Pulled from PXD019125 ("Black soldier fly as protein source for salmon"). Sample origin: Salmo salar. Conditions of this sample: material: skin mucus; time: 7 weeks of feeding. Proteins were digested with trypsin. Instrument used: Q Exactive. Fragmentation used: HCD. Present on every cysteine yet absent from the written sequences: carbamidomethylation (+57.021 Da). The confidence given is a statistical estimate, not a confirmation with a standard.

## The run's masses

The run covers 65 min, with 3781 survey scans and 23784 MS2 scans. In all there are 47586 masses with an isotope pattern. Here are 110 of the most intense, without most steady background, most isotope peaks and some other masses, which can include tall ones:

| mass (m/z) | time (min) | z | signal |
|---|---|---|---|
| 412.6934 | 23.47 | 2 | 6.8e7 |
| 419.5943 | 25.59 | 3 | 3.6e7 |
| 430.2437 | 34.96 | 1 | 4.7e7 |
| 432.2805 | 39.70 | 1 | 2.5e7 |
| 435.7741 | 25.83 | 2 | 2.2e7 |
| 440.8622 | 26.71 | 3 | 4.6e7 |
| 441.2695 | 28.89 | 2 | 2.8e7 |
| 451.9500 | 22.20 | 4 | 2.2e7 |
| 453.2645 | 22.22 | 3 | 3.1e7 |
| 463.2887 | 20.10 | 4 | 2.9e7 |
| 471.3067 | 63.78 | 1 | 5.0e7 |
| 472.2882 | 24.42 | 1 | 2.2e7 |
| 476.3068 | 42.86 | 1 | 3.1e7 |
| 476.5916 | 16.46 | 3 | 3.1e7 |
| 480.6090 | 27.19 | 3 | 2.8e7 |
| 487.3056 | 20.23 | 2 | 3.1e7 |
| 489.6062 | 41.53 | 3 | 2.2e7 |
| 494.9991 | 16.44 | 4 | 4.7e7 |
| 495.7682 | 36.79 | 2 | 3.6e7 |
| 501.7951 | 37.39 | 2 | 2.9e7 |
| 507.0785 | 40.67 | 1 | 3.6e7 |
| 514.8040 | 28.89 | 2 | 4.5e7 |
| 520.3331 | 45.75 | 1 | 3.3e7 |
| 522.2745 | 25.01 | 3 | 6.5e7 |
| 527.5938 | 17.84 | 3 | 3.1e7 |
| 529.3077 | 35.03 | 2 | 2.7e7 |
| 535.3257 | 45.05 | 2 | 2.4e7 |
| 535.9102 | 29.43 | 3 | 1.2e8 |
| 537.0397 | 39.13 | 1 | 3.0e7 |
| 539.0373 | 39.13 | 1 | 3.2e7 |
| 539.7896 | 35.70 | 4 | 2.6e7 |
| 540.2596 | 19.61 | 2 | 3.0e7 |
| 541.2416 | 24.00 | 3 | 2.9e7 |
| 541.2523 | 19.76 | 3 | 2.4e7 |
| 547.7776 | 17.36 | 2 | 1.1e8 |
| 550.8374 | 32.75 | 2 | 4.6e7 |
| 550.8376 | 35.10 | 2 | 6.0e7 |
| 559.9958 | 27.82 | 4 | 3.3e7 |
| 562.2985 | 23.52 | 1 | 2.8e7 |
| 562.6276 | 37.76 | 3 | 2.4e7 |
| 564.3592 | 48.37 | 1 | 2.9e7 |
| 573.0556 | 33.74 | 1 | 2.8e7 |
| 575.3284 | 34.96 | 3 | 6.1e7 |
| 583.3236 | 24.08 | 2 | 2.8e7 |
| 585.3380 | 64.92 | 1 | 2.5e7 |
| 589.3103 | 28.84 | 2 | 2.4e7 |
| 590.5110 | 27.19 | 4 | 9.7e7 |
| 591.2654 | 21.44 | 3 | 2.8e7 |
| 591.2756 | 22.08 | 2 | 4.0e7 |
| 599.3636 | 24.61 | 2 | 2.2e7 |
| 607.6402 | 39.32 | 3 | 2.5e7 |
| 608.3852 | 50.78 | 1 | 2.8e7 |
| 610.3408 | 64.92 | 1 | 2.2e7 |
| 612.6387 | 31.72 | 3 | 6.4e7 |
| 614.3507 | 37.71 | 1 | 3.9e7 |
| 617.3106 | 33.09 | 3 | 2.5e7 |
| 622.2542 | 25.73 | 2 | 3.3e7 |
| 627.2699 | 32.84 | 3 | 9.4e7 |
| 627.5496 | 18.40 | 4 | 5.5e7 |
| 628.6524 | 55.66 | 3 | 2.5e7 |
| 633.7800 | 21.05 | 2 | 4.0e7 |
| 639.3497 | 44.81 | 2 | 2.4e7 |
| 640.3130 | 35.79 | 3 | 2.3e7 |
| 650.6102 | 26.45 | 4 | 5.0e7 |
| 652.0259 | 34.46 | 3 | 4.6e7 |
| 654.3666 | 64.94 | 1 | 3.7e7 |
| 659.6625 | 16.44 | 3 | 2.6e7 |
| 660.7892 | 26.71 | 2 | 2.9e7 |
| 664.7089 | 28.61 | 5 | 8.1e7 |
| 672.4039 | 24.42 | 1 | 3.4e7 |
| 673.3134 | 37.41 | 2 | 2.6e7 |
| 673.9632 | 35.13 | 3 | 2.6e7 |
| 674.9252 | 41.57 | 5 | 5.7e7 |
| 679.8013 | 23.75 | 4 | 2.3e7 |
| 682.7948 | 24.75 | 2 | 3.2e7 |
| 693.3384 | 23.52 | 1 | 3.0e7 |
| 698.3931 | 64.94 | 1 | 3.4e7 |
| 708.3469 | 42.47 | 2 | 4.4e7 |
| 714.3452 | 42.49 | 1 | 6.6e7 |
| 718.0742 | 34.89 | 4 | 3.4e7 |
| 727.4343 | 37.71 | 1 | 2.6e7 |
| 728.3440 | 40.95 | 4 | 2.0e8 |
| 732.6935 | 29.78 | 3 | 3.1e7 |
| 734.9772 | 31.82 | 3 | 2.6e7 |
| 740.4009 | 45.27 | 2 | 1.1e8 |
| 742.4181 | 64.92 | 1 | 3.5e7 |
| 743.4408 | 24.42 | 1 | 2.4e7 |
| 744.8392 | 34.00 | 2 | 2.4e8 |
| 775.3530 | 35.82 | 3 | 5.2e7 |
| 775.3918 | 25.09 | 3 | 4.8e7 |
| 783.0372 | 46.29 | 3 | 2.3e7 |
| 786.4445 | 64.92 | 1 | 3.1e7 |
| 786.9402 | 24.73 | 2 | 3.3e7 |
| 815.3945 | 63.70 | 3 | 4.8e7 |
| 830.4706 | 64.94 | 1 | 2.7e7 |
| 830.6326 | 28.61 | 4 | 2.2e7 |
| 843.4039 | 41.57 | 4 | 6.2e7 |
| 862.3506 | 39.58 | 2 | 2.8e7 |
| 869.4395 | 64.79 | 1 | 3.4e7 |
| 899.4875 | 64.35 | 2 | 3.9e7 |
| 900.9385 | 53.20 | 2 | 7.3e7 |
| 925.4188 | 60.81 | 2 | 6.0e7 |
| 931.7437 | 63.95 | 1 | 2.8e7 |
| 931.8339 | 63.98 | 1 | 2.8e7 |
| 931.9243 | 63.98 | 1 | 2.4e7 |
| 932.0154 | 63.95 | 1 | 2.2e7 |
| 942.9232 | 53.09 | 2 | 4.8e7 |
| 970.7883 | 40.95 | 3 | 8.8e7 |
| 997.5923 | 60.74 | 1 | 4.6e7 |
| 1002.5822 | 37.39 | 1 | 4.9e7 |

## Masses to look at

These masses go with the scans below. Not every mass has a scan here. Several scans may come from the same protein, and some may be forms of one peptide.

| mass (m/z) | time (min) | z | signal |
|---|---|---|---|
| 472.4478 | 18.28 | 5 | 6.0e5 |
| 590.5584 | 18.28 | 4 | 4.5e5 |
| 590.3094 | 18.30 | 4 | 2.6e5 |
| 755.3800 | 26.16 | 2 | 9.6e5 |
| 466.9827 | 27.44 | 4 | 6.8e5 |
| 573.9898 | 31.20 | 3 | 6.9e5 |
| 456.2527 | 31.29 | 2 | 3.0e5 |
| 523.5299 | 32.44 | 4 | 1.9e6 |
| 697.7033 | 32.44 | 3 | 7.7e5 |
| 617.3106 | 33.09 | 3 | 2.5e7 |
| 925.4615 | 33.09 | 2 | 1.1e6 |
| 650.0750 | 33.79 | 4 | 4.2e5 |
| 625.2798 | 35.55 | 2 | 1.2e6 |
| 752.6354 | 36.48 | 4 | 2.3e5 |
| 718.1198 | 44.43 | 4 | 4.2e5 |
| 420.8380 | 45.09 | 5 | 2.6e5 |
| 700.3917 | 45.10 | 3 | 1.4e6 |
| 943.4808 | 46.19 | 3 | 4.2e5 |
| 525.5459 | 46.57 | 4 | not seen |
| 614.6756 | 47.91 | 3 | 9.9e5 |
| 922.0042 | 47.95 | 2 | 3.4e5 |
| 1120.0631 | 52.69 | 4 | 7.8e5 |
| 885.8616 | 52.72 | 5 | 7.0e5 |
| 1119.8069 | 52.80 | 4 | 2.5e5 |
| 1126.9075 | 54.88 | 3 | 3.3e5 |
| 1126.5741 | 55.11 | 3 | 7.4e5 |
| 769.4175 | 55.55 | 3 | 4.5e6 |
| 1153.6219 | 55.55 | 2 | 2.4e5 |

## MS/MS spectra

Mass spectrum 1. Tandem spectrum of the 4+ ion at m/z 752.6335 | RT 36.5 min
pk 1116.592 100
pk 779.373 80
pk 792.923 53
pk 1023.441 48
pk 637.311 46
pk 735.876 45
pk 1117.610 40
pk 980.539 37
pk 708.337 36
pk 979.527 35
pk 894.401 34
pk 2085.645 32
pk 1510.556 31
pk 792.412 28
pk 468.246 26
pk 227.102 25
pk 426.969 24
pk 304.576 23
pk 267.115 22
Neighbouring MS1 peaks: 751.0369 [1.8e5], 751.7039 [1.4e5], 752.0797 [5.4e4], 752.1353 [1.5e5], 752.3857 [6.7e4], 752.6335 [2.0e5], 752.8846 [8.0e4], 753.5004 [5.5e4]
Potential peptides:
1. TGIYRQLFHPEQLITGKEDAANNYAR picked at isotope +2	90%
Protein: Tubulin alpha chain (TBA, C0HA00)
Annotation:
mz,ion
1116.59,b9
779.37,y7
1023.44,y9
735.88,b12(2+)
980.54,b8 13C
708.34,y6
979.53,b8
894.40,y8
792.41,b13(2+)
227.10,int. PE

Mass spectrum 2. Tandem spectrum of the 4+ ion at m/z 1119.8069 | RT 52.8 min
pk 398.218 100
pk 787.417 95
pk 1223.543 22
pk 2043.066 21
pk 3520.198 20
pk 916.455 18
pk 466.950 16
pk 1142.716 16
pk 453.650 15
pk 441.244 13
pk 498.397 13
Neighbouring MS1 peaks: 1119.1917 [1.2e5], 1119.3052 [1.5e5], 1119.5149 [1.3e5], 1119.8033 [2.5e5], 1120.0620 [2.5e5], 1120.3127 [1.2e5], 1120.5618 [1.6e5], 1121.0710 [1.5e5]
Potential peptides:
1. IHFPLATYAPVISAEKAYHEQLSVADITN[Deamidated]ACFEPANQMVK picked at isotope +1	35%
2. IHFPLATYAPVISAEKAYHEQLSVADITNACFEPANQMVK picked at isotope +2	15%
3. IHFPLATYAPVISAEKAYHEQ[Deamidated]LSVADITNACFEPANQMVK picked at isotope +1	10%
4. none of these	40%
Protein: Tubulin alpha chain (TBA, C0HA00), if the peptide is right
Annotation (first sequence):
mz,ion
398.22,b3
787.42,y7
1223.54,y10
916.46,y8

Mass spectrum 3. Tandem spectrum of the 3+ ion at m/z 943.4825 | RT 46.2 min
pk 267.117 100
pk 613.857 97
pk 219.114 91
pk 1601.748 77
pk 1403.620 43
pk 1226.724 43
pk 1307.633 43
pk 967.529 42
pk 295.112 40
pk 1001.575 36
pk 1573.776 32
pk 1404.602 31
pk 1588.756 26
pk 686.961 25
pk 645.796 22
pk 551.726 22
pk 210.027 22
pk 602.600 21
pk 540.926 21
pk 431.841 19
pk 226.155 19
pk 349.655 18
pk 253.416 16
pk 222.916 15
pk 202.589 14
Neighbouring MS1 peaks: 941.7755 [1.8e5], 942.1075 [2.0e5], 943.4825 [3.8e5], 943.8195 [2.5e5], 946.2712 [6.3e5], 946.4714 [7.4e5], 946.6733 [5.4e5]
Potential peptides:
1. YMACCLLYRGDVVPKDVNSAIAAIK picked at isotope +1	55%
2. none of these	45%
Protein: Tubulin alpha chain (TBA, C0HA00), if the peptide is right
Annotation:
mz,ion
267.12,a2
1601.75,b13
1226.72,y12
295.11,b2
1001.58,y10

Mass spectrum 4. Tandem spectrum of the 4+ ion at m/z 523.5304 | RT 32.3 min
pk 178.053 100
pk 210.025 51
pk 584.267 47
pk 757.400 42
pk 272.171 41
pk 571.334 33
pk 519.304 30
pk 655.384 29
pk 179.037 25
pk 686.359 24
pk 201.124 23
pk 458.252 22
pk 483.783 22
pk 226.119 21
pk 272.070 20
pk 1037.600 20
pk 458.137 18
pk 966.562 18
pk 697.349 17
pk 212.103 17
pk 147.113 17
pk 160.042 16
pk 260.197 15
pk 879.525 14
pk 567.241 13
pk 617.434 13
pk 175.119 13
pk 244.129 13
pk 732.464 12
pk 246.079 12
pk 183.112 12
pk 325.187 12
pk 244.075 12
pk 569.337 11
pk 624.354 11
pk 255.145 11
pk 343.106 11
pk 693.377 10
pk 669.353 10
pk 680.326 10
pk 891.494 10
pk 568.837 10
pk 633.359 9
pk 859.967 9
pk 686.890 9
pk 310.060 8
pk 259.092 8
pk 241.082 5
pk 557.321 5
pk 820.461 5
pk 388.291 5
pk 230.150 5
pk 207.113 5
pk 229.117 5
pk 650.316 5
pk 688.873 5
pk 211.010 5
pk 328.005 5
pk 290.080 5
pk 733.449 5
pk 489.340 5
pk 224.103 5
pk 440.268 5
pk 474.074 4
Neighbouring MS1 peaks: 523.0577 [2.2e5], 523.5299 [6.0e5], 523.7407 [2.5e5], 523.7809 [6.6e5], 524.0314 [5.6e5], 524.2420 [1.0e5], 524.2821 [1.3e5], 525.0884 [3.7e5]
Potential peptides:
1. [Acetyl]-SDKPNLEEVASFDKTKLK	99%
Protein: Thymosin beta (TYB11, B5XB79)
Annotation:
mz,ion
584.27,b5
519.30,y9(2+)
483.78,y8(2+)
1037.60,y9
966.56,y8
697.35,b6
147.11,y1
260.20,y2
879.53,y7
567.24,b5-17
617.43,y5
732.46,y6
325.19,int. PNL
569.34,y10(2+) 13C
624.35,y11-18(2+)
669.35,a6
680.33,b12(2+)
568.84,y10(2+)
633.36,y11(2+)
859.97,y15(2+)
388.29,y3
688.87,y12-18(2+)
489.34,y4
440.27,y7(2+)

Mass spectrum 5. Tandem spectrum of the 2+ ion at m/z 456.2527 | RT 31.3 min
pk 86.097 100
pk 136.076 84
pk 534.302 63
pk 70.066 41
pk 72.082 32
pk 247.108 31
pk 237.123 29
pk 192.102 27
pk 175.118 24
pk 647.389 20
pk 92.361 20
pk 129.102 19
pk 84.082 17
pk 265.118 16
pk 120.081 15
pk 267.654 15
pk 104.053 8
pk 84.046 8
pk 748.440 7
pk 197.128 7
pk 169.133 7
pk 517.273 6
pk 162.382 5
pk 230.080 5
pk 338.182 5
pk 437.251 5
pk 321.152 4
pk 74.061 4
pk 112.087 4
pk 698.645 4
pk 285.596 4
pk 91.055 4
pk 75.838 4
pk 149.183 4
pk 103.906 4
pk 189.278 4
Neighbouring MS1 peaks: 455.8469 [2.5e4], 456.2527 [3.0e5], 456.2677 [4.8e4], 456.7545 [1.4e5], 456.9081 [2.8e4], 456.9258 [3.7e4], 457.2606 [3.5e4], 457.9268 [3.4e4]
Potential peptides:
1. YTLPVYR	99%
Protein: Aminopeptidase B (AMPB, B5X4T6)
Annotation:
mz,ion
86.10,immonium L/I
136.08,immonium Y
534.30,y4
70.07,immonium P
72.08,immonium V
247.11,b2-18
237.12,a2
175.12,y1
647.39,y5
265.12,b2
267.65,y4(2+)
748.44,y6
197.13,int. PV
169.13,int. PV-28
517.27,y4-17
338.18,y2
437.25,y3
321.15,y2-17
112.09,immonium R-17

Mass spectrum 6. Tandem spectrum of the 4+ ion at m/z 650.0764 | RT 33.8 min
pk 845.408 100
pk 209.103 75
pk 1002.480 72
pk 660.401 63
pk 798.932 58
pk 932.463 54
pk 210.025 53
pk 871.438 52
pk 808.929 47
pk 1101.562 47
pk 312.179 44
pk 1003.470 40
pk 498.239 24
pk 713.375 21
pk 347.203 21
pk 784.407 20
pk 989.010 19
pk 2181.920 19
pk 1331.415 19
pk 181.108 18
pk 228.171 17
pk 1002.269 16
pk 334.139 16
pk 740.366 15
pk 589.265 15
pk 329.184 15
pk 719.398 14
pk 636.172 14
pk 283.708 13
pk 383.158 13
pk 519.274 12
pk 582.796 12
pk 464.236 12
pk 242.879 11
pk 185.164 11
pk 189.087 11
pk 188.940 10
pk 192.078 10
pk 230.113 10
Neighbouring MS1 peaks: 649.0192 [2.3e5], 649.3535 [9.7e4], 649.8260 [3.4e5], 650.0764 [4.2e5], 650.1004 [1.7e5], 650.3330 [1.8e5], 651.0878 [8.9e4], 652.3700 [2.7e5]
Potential peptides:
1. STYSAAVKVPDGFTAVMSASKGEHR picked at isotope +1	90%
Protein: Aminopeptidase B (AMPB, B5X4T6)
Annotation:
mz,ion
845.41,y16(2+)
1002.48,y9
871.44,y8
1101.56,y10
312.18,y2
498.24,y4
713.38,y6
784.41,y7
334.14,b3-18
589.27,int. PDGFTA
329.18,int. SAAV
189.09,b2
230.11,int. SAA

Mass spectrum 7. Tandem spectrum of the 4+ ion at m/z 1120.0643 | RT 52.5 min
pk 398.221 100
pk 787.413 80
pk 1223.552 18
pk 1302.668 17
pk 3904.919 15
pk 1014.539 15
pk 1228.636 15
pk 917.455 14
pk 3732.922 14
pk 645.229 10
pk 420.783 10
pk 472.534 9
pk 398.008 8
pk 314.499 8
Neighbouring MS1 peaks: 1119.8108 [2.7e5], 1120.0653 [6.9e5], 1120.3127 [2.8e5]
Potential peptides:
1. IHFPLATYAPVISAEKAYHEQLSVADITNACFEPANQMVK picked at isotope +3	60%
2. none of these	40%
Protein: Tubulin alpha chain (TBA, C0HA00), if the peptide is right
Annotation:
mz,ion
398.22,b3
787.41,y7
1223.55,y10
1014.54,b9

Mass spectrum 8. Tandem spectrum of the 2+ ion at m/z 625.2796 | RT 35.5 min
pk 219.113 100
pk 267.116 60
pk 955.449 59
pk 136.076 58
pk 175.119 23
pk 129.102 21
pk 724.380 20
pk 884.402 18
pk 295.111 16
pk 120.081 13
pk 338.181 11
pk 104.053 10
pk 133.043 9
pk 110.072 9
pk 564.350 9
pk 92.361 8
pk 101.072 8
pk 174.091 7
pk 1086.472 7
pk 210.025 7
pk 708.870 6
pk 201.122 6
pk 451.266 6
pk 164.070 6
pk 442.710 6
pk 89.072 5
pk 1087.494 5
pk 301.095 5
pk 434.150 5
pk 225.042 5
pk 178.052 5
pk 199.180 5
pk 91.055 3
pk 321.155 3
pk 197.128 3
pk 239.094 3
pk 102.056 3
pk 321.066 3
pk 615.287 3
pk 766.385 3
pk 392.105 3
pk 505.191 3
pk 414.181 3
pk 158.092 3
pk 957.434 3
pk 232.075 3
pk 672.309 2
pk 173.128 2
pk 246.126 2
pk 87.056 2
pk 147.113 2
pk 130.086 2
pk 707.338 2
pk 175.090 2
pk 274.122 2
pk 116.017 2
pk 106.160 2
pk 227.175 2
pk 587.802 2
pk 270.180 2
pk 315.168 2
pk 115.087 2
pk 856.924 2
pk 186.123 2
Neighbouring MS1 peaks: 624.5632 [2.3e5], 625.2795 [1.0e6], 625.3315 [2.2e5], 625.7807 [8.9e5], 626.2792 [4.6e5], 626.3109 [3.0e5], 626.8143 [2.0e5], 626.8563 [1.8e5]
Potential peptides:
1. YMACCLLYR	99%
Protein: Tubulin alpha chain (TBA, C0HA00)
Annotation:
mz,ion
267.12,a2
955.45,y7
136.08,immonium Y
175.12,y1
724.38,y5
884.40,y6
295.11,b2
338.18,y2
104.05,immonium M
133.04,immonium C(cam)
564.35,y4
451.27,y3
442.71,y6(2+)
434.15,int. CCL
199.18,int. LL-28
321.16,y2-17
321.07,int. CC
392.11,int. ACC
505.19,int. ACCL
158.09,y1-17
232.08,int. AC
246.13,int. CL-28
274.12,int. CL
227.18,int. LL

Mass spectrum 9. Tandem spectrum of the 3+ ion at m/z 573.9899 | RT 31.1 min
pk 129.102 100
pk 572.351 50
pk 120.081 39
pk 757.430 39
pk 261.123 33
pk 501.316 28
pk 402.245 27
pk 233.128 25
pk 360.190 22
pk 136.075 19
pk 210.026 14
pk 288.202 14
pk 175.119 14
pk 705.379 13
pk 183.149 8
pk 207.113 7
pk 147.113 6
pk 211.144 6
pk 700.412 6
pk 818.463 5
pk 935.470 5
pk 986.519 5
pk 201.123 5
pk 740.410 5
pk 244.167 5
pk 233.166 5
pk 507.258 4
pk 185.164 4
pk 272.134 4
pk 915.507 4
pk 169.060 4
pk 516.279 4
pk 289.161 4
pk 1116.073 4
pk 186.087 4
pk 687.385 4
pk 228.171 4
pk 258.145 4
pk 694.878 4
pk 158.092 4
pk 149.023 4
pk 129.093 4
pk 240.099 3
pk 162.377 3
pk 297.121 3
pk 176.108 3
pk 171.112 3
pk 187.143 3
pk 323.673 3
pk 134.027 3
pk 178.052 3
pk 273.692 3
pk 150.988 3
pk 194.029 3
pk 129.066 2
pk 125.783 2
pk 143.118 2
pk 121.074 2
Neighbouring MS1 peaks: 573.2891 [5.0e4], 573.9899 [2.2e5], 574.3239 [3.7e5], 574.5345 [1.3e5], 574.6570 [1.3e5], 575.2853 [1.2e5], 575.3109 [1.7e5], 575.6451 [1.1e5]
Potential peptides:
1. VKPYVFTQGQAVLNR	99%
Protein: Aminopeptidase B (AMPB, B5X4T6)
Annotation:
mz,ion
572.35,y5
120.08,immonium F
757.43,y7
261.12,int. PY
501.32,y4
402.25,y3
233.13,int. PY-28
360.19,int. PYV
136.08,immonium Y
175.12,y1
211.14,b2-17
700.41,y6
740.41,y7-17
507.26,int. PYVF
272.13,y2-17
289.16,y2
186.09,int. QG
228.17,b2
158.09,y1-17
171.11,int. AV
143.12,int. AV-28

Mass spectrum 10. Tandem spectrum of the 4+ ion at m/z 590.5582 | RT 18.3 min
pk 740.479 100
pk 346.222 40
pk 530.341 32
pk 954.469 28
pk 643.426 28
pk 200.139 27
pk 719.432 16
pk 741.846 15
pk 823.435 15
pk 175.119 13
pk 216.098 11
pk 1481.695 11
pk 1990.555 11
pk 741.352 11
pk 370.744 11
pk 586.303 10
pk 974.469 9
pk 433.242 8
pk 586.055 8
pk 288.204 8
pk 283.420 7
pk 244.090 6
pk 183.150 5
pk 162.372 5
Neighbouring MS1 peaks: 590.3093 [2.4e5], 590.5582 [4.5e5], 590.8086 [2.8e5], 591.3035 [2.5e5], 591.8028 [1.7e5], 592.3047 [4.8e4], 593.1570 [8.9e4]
Potential peptides:
1. ALLRQHMDNTGEDHPLNKLR picked at isotope +1	90%
Protein: Aminopeptidase B (AMPB, B5X4T6)
Annotation:
mz,ion
740.48,y6
530.34,y4
643.43,y5
200.14,y3-17(2+)
719.43,b6
175.12,y1
216.10,int. NT
1481.70,b13
741.35,b13(2+)
370.74,y6(2+)
586.30,precursor-17(4+) 13C
586.06,precursor-17(4+)
288.20,y2

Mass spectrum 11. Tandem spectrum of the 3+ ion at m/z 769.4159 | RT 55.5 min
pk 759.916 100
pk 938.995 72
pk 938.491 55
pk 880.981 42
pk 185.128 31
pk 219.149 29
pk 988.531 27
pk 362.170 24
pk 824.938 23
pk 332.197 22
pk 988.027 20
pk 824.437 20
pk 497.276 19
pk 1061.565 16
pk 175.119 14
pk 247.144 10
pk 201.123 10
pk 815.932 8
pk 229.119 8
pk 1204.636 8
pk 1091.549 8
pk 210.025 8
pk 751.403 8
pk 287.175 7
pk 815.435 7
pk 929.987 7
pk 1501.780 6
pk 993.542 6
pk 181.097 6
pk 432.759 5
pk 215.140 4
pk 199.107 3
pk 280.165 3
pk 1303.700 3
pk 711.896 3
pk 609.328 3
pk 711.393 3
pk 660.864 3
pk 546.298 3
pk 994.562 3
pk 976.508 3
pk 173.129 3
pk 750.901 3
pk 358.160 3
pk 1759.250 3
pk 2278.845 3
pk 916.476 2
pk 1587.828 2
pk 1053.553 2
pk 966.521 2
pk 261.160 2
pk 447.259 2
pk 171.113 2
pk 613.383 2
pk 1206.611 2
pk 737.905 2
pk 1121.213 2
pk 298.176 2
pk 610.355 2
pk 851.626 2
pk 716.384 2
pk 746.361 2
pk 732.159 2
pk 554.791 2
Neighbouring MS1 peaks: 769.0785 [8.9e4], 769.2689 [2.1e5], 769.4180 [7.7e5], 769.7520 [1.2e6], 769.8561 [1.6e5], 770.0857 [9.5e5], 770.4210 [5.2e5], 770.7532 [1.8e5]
Potential peptides:
1. AIFVDLEPTVIDEVRTGIYR	99%
Protein: Tubulin alpha chain (TBA, C0HA00)
Annotation:
mz,ion
759.92,y13(2+)
939.00,y16(2+) 13C
938.49,y16(2+)
880.98,y15(2+)
185.13,b2
219.15,int. FV-28
988.53,y17(2+) 13C
362.17,int. FVD
824.94,y14(2+) 13C
332.20,b3
988.03,y17(2+)
824.44,y14(2+)
497.28,y8(2+)
1061.57,y18(2+)
175.12,y1
247.14,int. FV
201.12,int. TV
815.93,y14-17(2+)
229.12,int. DL
1204.64,y10-17
1091.55,y9-17
751.40,y13-17(2+)
815.44,y14-18(2+)
929.99,y16-17(2+)
993.54,y8
181.10,int. PT-18
432.76,y7(2+)
199.11,int. PT
280.17,int. PTV-18
1303.70,y11-17
711.90,y12(2+) 13C
609.33,y5
711.39,y12(2+)
660.86,y11(2+)
546.30,b5
976.51,y8-17
173.13,int. TV-28
358.16,int. DLE
261.16,int. IF
171.11,int. GI
298.18,int. PTV
554.79,y9(2+)

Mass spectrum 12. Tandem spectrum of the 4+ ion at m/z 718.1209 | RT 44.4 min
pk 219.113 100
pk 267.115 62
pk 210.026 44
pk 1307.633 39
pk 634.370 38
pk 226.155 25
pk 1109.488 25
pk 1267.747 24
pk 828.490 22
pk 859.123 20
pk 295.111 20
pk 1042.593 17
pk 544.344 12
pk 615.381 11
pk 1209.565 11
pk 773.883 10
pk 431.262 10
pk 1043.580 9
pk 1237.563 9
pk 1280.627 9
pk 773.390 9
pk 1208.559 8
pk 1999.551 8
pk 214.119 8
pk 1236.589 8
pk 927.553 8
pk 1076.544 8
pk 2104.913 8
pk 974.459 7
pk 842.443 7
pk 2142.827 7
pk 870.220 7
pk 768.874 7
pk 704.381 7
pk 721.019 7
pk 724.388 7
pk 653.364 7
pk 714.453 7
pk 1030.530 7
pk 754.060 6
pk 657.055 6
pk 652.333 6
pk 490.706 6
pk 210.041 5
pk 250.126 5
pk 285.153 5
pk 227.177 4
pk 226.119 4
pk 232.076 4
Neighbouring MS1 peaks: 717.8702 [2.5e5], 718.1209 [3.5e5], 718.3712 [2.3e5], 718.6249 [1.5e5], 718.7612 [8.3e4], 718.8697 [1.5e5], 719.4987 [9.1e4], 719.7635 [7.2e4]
Potential peptides:
1. YMACCLLYRGDVVPKDVNVAIGNIK picked at isotope +1	90%
Protein: a variant or close relative of Tubulin alpha chain (TBA, C0HA00)
Annotation:
mz,ion
267.12,a2
634.37,y12(2+)
1267.75,y12
828.49,y8
295.11,b2
1042.59,y10
544.34,y5
615.38,y6
431.26,y4
927.55,y9
653.36,int. PKDVNV
714.45,y7
285.15,int. NVA

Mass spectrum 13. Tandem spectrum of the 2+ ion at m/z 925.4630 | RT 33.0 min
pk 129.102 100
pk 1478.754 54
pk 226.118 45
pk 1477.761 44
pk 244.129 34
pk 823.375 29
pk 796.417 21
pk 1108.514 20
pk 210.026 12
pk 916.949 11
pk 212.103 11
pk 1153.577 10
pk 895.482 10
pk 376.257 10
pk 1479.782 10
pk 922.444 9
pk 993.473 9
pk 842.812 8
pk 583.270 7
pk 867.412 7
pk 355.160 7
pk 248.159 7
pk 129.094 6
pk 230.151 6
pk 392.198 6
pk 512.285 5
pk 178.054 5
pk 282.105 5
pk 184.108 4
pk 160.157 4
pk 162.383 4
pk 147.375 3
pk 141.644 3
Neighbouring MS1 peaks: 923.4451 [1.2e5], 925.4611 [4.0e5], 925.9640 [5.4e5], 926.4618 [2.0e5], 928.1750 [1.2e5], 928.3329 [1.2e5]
Compared with scan 4, this peptide measures about 241.18 Da lighter. Shifted by that mass: scan 4's y4 to 248.16 (y2 here), y5 to 376.26 (y3 here), y9 to 796.42 (y7 here).
Potential peptides:
1. [Acetyl]-SDKPNLEEVASFDKTK	90%
Protein: Thymosin beta (TYB11, B5XB79)
Annotation:
mz,ion
129.10,y1-18
1478.75,y13 13C
1477.76,y13
796.42,y7
1108.51,b10-17
916.95,precursor-17(2+)
1153.58,y10
895.48,y8
376.26,y3
583.27,int. PNLEE
355.16,b3-18
248.16,y2
230.15,y2-18

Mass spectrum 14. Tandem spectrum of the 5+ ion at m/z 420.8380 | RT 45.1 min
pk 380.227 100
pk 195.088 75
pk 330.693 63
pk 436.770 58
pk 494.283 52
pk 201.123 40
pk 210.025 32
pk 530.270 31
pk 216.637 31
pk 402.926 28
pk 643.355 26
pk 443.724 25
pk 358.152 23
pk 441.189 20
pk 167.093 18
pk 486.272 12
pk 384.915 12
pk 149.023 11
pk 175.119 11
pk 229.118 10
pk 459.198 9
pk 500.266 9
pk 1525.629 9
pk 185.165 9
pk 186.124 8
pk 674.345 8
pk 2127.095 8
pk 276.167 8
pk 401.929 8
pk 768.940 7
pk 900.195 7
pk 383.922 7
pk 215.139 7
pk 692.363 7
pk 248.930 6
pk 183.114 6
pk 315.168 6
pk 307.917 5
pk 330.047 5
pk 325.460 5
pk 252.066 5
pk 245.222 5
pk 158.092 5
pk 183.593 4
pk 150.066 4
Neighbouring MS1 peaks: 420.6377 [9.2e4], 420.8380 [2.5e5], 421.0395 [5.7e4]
Potential peptides:
1. GHYTIGKEIIDIVLDRTR picked at isotope +1	50%
2. GHYTIGKEIIDLVLDRTR picked at isotope +1	50%
Protein: Tubulin alpha chain (TBA, C0HA00)
Annotation (first sequence):
mz,ion
380.23,y6(2+)
195.09,b2
330.69,y5(2+)
436.77,y7(2+)
494.28,y8(2+)
201.12,int. ID-28
530.27,y4-17
216.64,y3(2+)
643.36,y5-17
443.72,b8(2+)
358.15,b3
441.19,b4-18
167.09,a2
175.12,y1
229.12,int. ID
459.20,b4
500.27,b9(2+)
186.12,int. GK
276.17,y2
215.14,int. TI
315.17,int. GKE
158.09,y1-17

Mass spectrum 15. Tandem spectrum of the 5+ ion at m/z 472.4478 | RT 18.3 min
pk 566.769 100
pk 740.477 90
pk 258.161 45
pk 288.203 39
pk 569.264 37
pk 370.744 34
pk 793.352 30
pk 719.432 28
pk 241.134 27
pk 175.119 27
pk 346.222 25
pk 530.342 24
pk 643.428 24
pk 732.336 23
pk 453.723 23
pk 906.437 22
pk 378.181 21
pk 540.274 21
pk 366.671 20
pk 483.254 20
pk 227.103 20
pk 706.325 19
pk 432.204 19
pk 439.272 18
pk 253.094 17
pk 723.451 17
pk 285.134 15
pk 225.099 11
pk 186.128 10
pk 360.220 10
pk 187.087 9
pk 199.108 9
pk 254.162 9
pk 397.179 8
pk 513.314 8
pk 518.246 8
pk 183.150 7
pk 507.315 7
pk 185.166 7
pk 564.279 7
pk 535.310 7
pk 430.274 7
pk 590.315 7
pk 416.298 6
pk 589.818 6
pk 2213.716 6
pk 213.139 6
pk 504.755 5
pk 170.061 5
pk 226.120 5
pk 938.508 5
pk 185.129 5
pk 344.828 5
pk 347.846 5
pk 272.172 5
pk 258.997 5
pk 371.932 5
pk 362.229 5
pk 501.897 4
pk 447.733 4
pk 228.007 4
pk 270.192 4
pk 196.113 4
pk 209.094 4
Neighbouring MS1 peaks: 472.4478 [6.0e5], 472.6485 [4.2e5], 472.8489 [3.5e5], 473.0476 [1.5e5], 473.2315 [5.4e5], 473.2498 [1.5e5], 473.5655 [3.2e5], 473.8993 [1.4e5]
Potential peptides:
1. ALLRQHMDNTGEDHPLNKLR	99%
Protein: Aminopeptidase B (AMPB, B5X4T6)
Annotation:
mz,ion
740.48,y6
288.20,y2
370.74,y6(2+)
719.43,b6
175.12,y1
530.34,y4
643.43,y5
732.34,b13-18(2+)
906.44,b16-17(2+)
540.27,b9(2+)
483.25,b8(2+)
439.27,y7(2+)
253.09,int. DH
723.45,y6-17
225.10,int. DH-28
360.22,b6(2+)
513.31,y4-17
535.31,int. LRQH
590.32,y10(2+) 13C
416.30,y3
589.82,y10(2+)
185.13,b2
362.23,y6-17(2+)
270.19,y2-18
Another precursor seems to contribute: WVPEISHHCPR, 3+, precursor 473.23. Ions: y2 272.17, y3 432.20, y4 569.26, y5 706.33, y6 793.35

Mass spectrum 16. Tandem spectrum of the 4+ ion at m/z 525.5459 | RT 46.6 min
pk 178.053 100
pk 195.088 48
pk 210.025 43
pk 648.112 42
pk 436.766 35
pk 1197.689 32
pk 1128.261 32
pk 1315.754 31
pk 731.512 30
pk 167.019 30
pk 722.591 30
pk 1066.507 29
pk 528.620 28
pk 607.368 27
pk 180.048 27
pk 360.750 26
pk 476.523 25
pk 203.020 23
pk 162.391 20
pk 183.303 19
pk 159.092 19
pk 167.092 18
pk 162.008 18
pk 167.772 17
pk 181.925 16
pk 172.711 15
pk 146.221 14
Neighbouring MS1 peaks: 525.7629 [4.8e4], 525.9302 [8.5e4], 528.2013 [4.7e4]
Potential peptides:
1. GHYTIGKEIIDIVLDRTR	30%
2. GHYTIGKEIIDLVLDRTR	30%
3. none of these	40%
Protein: Tubulin alpha chain (TBA, C0HA00), if the peptide is right
Annotation (first sequence):
mz,ion
195.09,b2
436.77,y7(2+)
607.37,y10(2+)
167.09,a2

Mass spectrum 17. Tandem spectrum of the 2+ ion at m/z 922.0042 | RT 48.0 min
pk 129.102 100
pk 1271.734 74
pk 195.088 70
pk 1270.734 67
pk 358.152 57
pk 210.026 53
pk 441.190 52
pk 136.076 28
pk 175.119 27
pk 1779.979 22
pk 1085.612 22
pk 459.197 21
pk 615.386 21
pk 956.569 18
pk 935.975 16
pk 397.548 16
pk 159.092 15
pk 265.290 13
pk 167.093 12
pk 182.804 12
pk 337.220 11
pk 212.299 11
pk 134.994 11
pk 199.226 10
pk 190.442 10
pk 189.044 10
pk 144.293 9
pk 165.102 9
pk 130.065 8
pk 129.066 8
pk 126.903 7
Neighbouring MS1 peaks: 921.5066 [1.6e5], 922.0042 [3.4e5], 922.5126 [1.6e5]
Potential peptides:
1. GHYTIGKEIIDIVLDR picked at isotope +1	45%
2. GHYTIGKEIIDLVLDR picked at isotope +1	45%
Protein: Tubulin alpha chain (TBA, C0HA00)
Annotation (first sequence):
mz,ion
1271.73,y11 13C
195.09,b2
1270.73,y11
358.15,b3
441.19,b4-18
136.08,immonium Y
175.12,y1
1085.61,y9
459.20,b4
615.39,y5
956.57,y8
167.09,a2

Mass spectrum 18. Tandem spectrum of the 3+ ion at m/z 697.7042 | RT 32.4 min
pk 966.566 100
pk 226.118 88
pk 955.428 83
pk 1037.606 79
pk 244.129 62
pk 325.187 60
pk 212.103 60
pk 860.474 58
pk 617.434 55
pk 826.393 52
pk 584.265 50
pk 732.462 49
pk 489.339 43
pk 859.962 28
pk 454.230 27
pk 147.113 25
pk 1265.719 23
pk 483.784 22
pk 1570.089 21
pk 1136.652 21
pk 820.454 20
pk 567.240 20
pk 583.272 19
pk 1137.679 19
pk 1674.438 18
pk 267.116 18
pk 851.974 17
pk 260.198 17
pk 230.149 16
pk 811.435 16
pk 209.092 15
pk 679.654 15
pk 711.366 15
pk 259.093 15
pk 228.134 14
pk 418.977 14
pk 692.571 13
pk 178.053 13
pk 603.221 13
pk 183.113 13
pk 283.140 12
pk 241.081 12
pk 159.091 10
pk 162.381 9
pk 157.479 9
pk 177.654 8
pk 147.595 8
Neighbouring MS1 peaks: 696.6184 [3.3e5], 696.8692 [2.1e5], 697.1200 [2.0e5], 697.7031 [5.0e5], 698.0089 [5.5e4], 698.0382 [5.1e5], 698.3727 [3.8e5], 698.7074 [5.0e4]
The same neutral mass as scan 4, at another charge and at about the same time. The peaks in common include scan 4's y2, y4, y5, y6, y8, y8(2+), y9 and y15(2+).
Potential peptides:
1. [Acetyl]-SDKPNLEEVASFDKTKLK	99%
Protein: Thymosin beta (TYB11, B5XB79)
Annotation:
mz,ion
966.57,y8
955.43,b8
1037.61,y9
244.13,int. DK
325.19,int. PNL
212.10,int. PN
617.43,y5
826.39,b7
584.27,b5
732.46,y6
489.34,y4
859.96,y15(2+)
454.23,int. PNLE
147.11,y1
1265.72,y11
483.78,y8(2+)
1136.65,y10
567.24,b5-17
583.27,int. PNLEE
260.20,y2
230.15,int. KT
811.44,y14(2+)
259.09,int. EE
228.13,int. NL
241.08,int. EE-18

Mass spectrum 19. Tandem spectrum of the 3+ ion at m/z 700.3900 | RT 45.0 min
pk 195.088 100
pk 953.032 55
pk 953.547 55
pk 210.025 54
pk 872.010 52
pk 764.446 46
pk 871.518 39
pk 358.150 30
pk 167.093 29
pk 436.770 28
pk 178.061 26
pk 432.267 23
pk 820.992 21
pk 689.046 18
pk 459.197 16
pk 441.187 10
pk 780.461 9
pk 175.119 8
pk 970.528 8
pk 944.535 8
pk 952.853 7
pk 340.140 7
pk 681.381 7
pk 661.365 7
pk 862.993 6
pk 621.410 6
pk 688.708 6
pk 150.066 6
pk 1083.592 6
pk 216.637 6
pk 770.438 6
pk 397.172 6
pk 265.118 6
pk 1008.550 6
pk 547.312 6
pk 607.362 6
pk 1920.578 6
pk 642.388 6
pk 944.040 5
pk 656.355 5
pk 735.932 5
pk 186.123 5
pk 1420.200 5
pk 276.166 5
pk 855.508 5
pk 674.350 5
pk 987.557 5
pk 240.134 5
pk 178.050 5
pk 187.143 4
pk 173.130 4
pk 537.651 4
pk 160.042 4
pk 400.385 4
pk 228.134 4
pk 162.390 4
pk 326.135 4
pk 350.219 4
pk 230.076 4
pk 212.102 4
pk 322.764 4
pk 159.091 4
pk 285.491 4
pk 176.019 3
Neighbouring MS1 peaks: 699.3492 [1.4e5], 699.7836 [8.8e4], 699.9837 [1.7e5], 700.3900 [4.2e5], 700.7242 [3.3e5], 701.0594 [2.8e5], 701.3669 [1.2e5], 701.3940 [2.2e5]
Potential peptides:
1. GHYTIGKEIIDIVLDRTR	50%
2. GHYTIGKEIIDLVLDRTR	50%
Protein: Tubulin alpha chain (TBA, C0HA00)
Annotation (first sequence):
mz,ion
195.09,b2
953.03,y16(2+)
764.45,y13(2+)
871.52,y15(2+)
358.15,b3
167.09,a2
436.77,y7(2+)
432.27,y3
820.99,y14(2+)
459.20,b4
441.19,b4-18
175.12,y1
970.53,y8-17
944.54,y16-17(2+)
340.14,b3-18
681.38,y17(3+)
862.99,y15-17(2+)
216.64,y3(2+)
265.12,int. YT
607.36,y10(2+)
944.04,y16-18(2+)
735.93,y12(2+)
186.12,int. GK
276.17,y2
855.51,y7-17
987.56,y8

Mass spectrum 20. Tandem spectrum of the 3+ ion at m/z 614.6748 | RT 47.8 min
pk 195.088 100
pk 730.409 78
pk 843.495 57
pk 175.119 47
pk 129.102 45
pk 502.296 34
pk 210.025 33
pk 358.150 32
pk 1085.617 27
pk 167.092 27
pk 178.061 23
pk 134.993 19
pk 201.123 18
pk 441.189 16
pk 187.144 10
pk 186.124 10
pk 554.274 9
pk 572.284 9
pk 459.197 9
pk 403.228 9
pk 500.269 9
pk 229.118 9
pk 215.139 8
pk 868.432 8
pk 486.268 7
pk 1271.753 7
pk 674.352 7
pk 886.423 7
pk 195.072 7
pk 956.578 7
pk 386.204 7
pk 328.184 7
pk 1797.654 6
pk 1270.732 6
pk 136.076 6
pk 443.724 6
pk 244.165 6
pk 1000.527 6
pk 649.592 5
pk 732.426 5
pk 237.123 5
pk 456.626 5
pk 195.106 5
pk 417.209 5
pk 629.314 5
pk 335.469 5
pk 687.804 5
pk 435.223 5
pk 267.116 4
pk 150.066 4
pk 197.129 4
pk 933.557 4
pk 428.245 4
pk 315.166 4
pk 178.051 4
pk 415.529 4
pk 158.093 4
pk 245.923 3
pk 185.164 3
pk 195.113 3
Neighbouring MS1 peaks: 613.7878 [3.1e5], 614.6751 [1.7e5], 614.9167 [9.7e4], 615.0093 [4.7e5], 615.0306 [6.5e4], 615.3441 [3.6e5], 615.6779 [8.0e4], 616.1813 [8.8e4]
Potential peptides:
1. GHYTIGKEIIDIVLDR	50%
2. GHYTIGKEIIDLVLDR	50%
Protein: Tubulin alpha chain (TBA, C0HA00)
Annotation (first sequence):
mz,ion
195.09,b2
730.41,y6
843.50,y7
175.12,y1
502.30,y4
358.15,b3
1085.62,y9
167.09,a2
201.12,int. ID-28
441.19,b4-18
187.14,int. TI-28
186.12,int. GK
554.27,b5-18
572.28,b5
459.20,b4
403.23,y3
500.27,b9(2+)
229.12,int. ID
215.14,int. TI
868.43,b8-18
956.58,y8
386.20,y3-17
328.18,int. DIV
1270.73,y11
136.08,immonium Y
443.72,b8(2+)
435.22,int. YTIG
197.13,int. TI-18
315.17,int. GKE
158.09,y1-17

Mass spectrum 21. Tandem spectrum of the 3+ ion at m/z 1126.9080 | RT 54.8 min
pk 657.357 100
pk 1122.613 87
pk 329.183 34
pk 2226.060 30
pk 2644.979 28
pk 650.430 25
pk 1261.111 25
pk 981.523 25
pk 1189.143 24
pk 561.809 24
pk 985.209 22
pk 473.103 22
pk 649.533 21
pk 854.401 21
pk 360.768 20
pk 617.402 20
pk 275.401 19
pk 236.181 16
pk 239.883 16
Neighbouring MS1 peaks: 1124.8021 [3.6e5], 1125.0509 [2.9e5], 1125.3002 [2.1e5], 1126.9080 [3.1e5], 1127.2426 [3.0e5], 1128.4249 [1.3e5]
Potential peptides:
1. SIQFVEWCPTGFKVGINYQPPTAVPGGDLAK picked at isotope +2	45%
2. TIQFVDWCPTGFKVGINYQPPTAVPGGDLAK picked at isotope +2	15%
3. none of these	40%
Annotation (first sequence):
mz,ion
657.36,y7
1122.61,y12
329.18,b3
561.81,y12(2+)

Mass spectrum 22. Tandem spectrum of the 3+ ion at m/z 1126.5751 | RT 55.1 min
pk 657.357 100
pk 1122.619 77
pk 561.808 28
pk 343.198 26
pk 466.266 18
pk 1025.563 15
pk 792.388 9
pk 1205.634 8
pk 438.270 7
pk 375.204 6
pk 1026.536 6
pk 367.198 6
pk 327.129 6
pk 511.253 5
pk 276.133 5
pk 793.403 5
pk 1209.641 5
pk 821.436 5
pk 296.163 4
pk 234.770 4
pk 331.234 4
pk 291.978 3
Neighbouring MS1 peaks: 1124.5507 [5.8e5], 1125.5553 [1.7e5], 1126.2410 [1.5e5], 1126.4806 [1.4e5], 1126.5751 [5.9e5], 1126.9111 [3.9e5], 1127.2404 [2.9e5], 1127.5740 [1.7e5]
Potential peptides:
1. TIQFVDWCPTGFKVGINYQPPTAVPGGDLAK picked at isotope +1	60%
2. none of these	40%
Protein: a variant or close relative of Tubulin alpha chain (TBA, C0HA00), if the peptide is right
Annotation:
mz,ion
657.36,y7
1122.62,y12
561.81,y12(2+)
343.20,b3
466.27,int. PPTAV
1025.56,y11
375.20,int. QFV
367.20,int. PPTA
327.13,int. PGGD
511.25,int. PGGDLA
276.13,int. QF
296.16,int. PPT
331.23,y3

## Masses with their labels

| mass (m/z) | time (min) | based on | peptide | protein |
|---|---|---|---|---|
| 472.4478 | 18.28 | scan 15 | ALLRQHMDNTGEDHPLNKLR | AMPB |
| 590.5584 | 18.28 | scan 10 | ALLRQHMDNTGEDHPLNKLR picked at isotope +1 | AMPB |
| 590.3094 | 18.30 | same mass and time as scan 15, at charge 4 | ALLRQHMDNTGEDHPLNKLR | AMPB |
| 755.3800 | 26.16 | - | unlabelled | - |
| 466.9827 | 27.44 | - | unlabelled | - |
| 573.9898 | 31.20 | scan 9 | VKPYVFTQGQAVLNR | AMPB |
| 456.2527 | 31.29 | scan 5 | YTLPVYR | AMPB |
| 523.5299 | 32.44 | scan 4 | [Acetyl]-SDKPNLEEVASFDKTKLK | TYB11 |
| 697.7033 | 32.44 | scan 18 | [Acetyl]-SDKPNLEEVASFDKTKLK | TYB11 |
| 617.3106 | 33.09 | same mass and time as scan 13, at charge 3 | [Acetyl]-SDKPNLEEVASFDKTK | TYB11 |
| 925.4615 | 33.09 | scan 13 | [Acetyl]-SDKPNLEEVASFDKTK | TYB11 |
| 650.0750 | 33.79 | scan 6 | STYSAAVKVPDGFTAVMSASKGEHR picked at isotope +1 | AMPB |
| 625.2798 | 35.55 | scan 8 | YMACCLLYR | TBA |
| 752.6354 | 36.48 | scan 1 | TGIYRQLFHPEQLITGKEDAANNYAR picked at isotope +2 | TBA |
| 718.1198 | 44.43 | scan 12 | YMACCLLYRGDVVPKDVNVAIGNIK picked at isotope +1 | a variant or close relative of TBA |
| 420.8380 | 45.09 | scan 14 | GHYTIGKEIIDIVLDRTR picked at isotope +1 (I or L uncertain) | TBA |
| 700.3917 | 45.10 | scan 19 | GHYTIGKEIIDIVLDRTR (I or L uncertain) | TBA |
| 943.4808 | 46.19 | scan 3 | YMACCLLYRGDVVPKDVNSAIAAIK picked at isotope +1 (uncertain) | TBA, if the peptide is right |
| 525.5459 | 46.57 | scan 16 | GHYTIGKEIIDIVLDRTR (only a guess) | TBA, if the peptide is right |
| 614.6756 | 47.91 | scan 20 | GHYTIGKEIIDIVLDR (I or L uncertain) | TBA |
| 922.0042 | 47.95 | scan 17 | GHYTIGKEIIDIVLDR picked at isotope +1 (I or L uncertain) | TBA |
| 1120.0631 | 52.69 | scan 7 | IHFPLATYAPVISAEKAYHEQLSVADITNACFEPANQMVK picked at isotope +3 (uncertain) | TBA, if the peptide is right |
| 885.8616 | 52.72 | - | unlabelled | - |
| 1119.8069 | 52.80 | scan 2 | IHFPLATYAPVISAEKAYHEQLSVADITN[Deamidated]ACFEPANQMVK picked at isotope +1 (only a guess) | TBA, if the peptide is right |
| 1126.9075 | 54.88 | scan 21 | SIQFVEWCPTGFKVGINYQPPTAVPGGDLAK picked at isotope +2 (only a guess) | - |
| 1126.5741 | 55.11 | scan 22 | TIQFVDWCPTGFKVGINYQPPTAVPGGDLAK picked at isotope +1 (uncertain) | a variant or close relative of TBA, if the peptide is right |
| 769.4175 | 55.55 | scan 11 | AIFVDLEPTVIDEVRTGIYR | TBA |
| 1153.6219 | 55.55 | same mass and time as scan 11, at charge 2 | AIFVDLEPTVIDEVRTGIYR | TBA |

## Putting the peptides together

- Scans 1, 8, 11, 12, 14, 17, 19 and 20: 6 peptides of Tubulin alpha chain (TBA, C0HA00) or of its close relatives. Scans 2, 3, 7, 16 and 22 may belong here too.
- Scans 4, 13 and 18: 2 peptides of Thymosin beta (TYB11, B5XB79). These scans cover residues 2-19 of its 43 residues.
- Scans 5, 6, 9, 10 and 15: 4 peptides of Aminopeptidase B (AMPB, B5X4T6). These scans cover residues 141-155, 168-192, 357-376 and 583-589 of its 626 residues.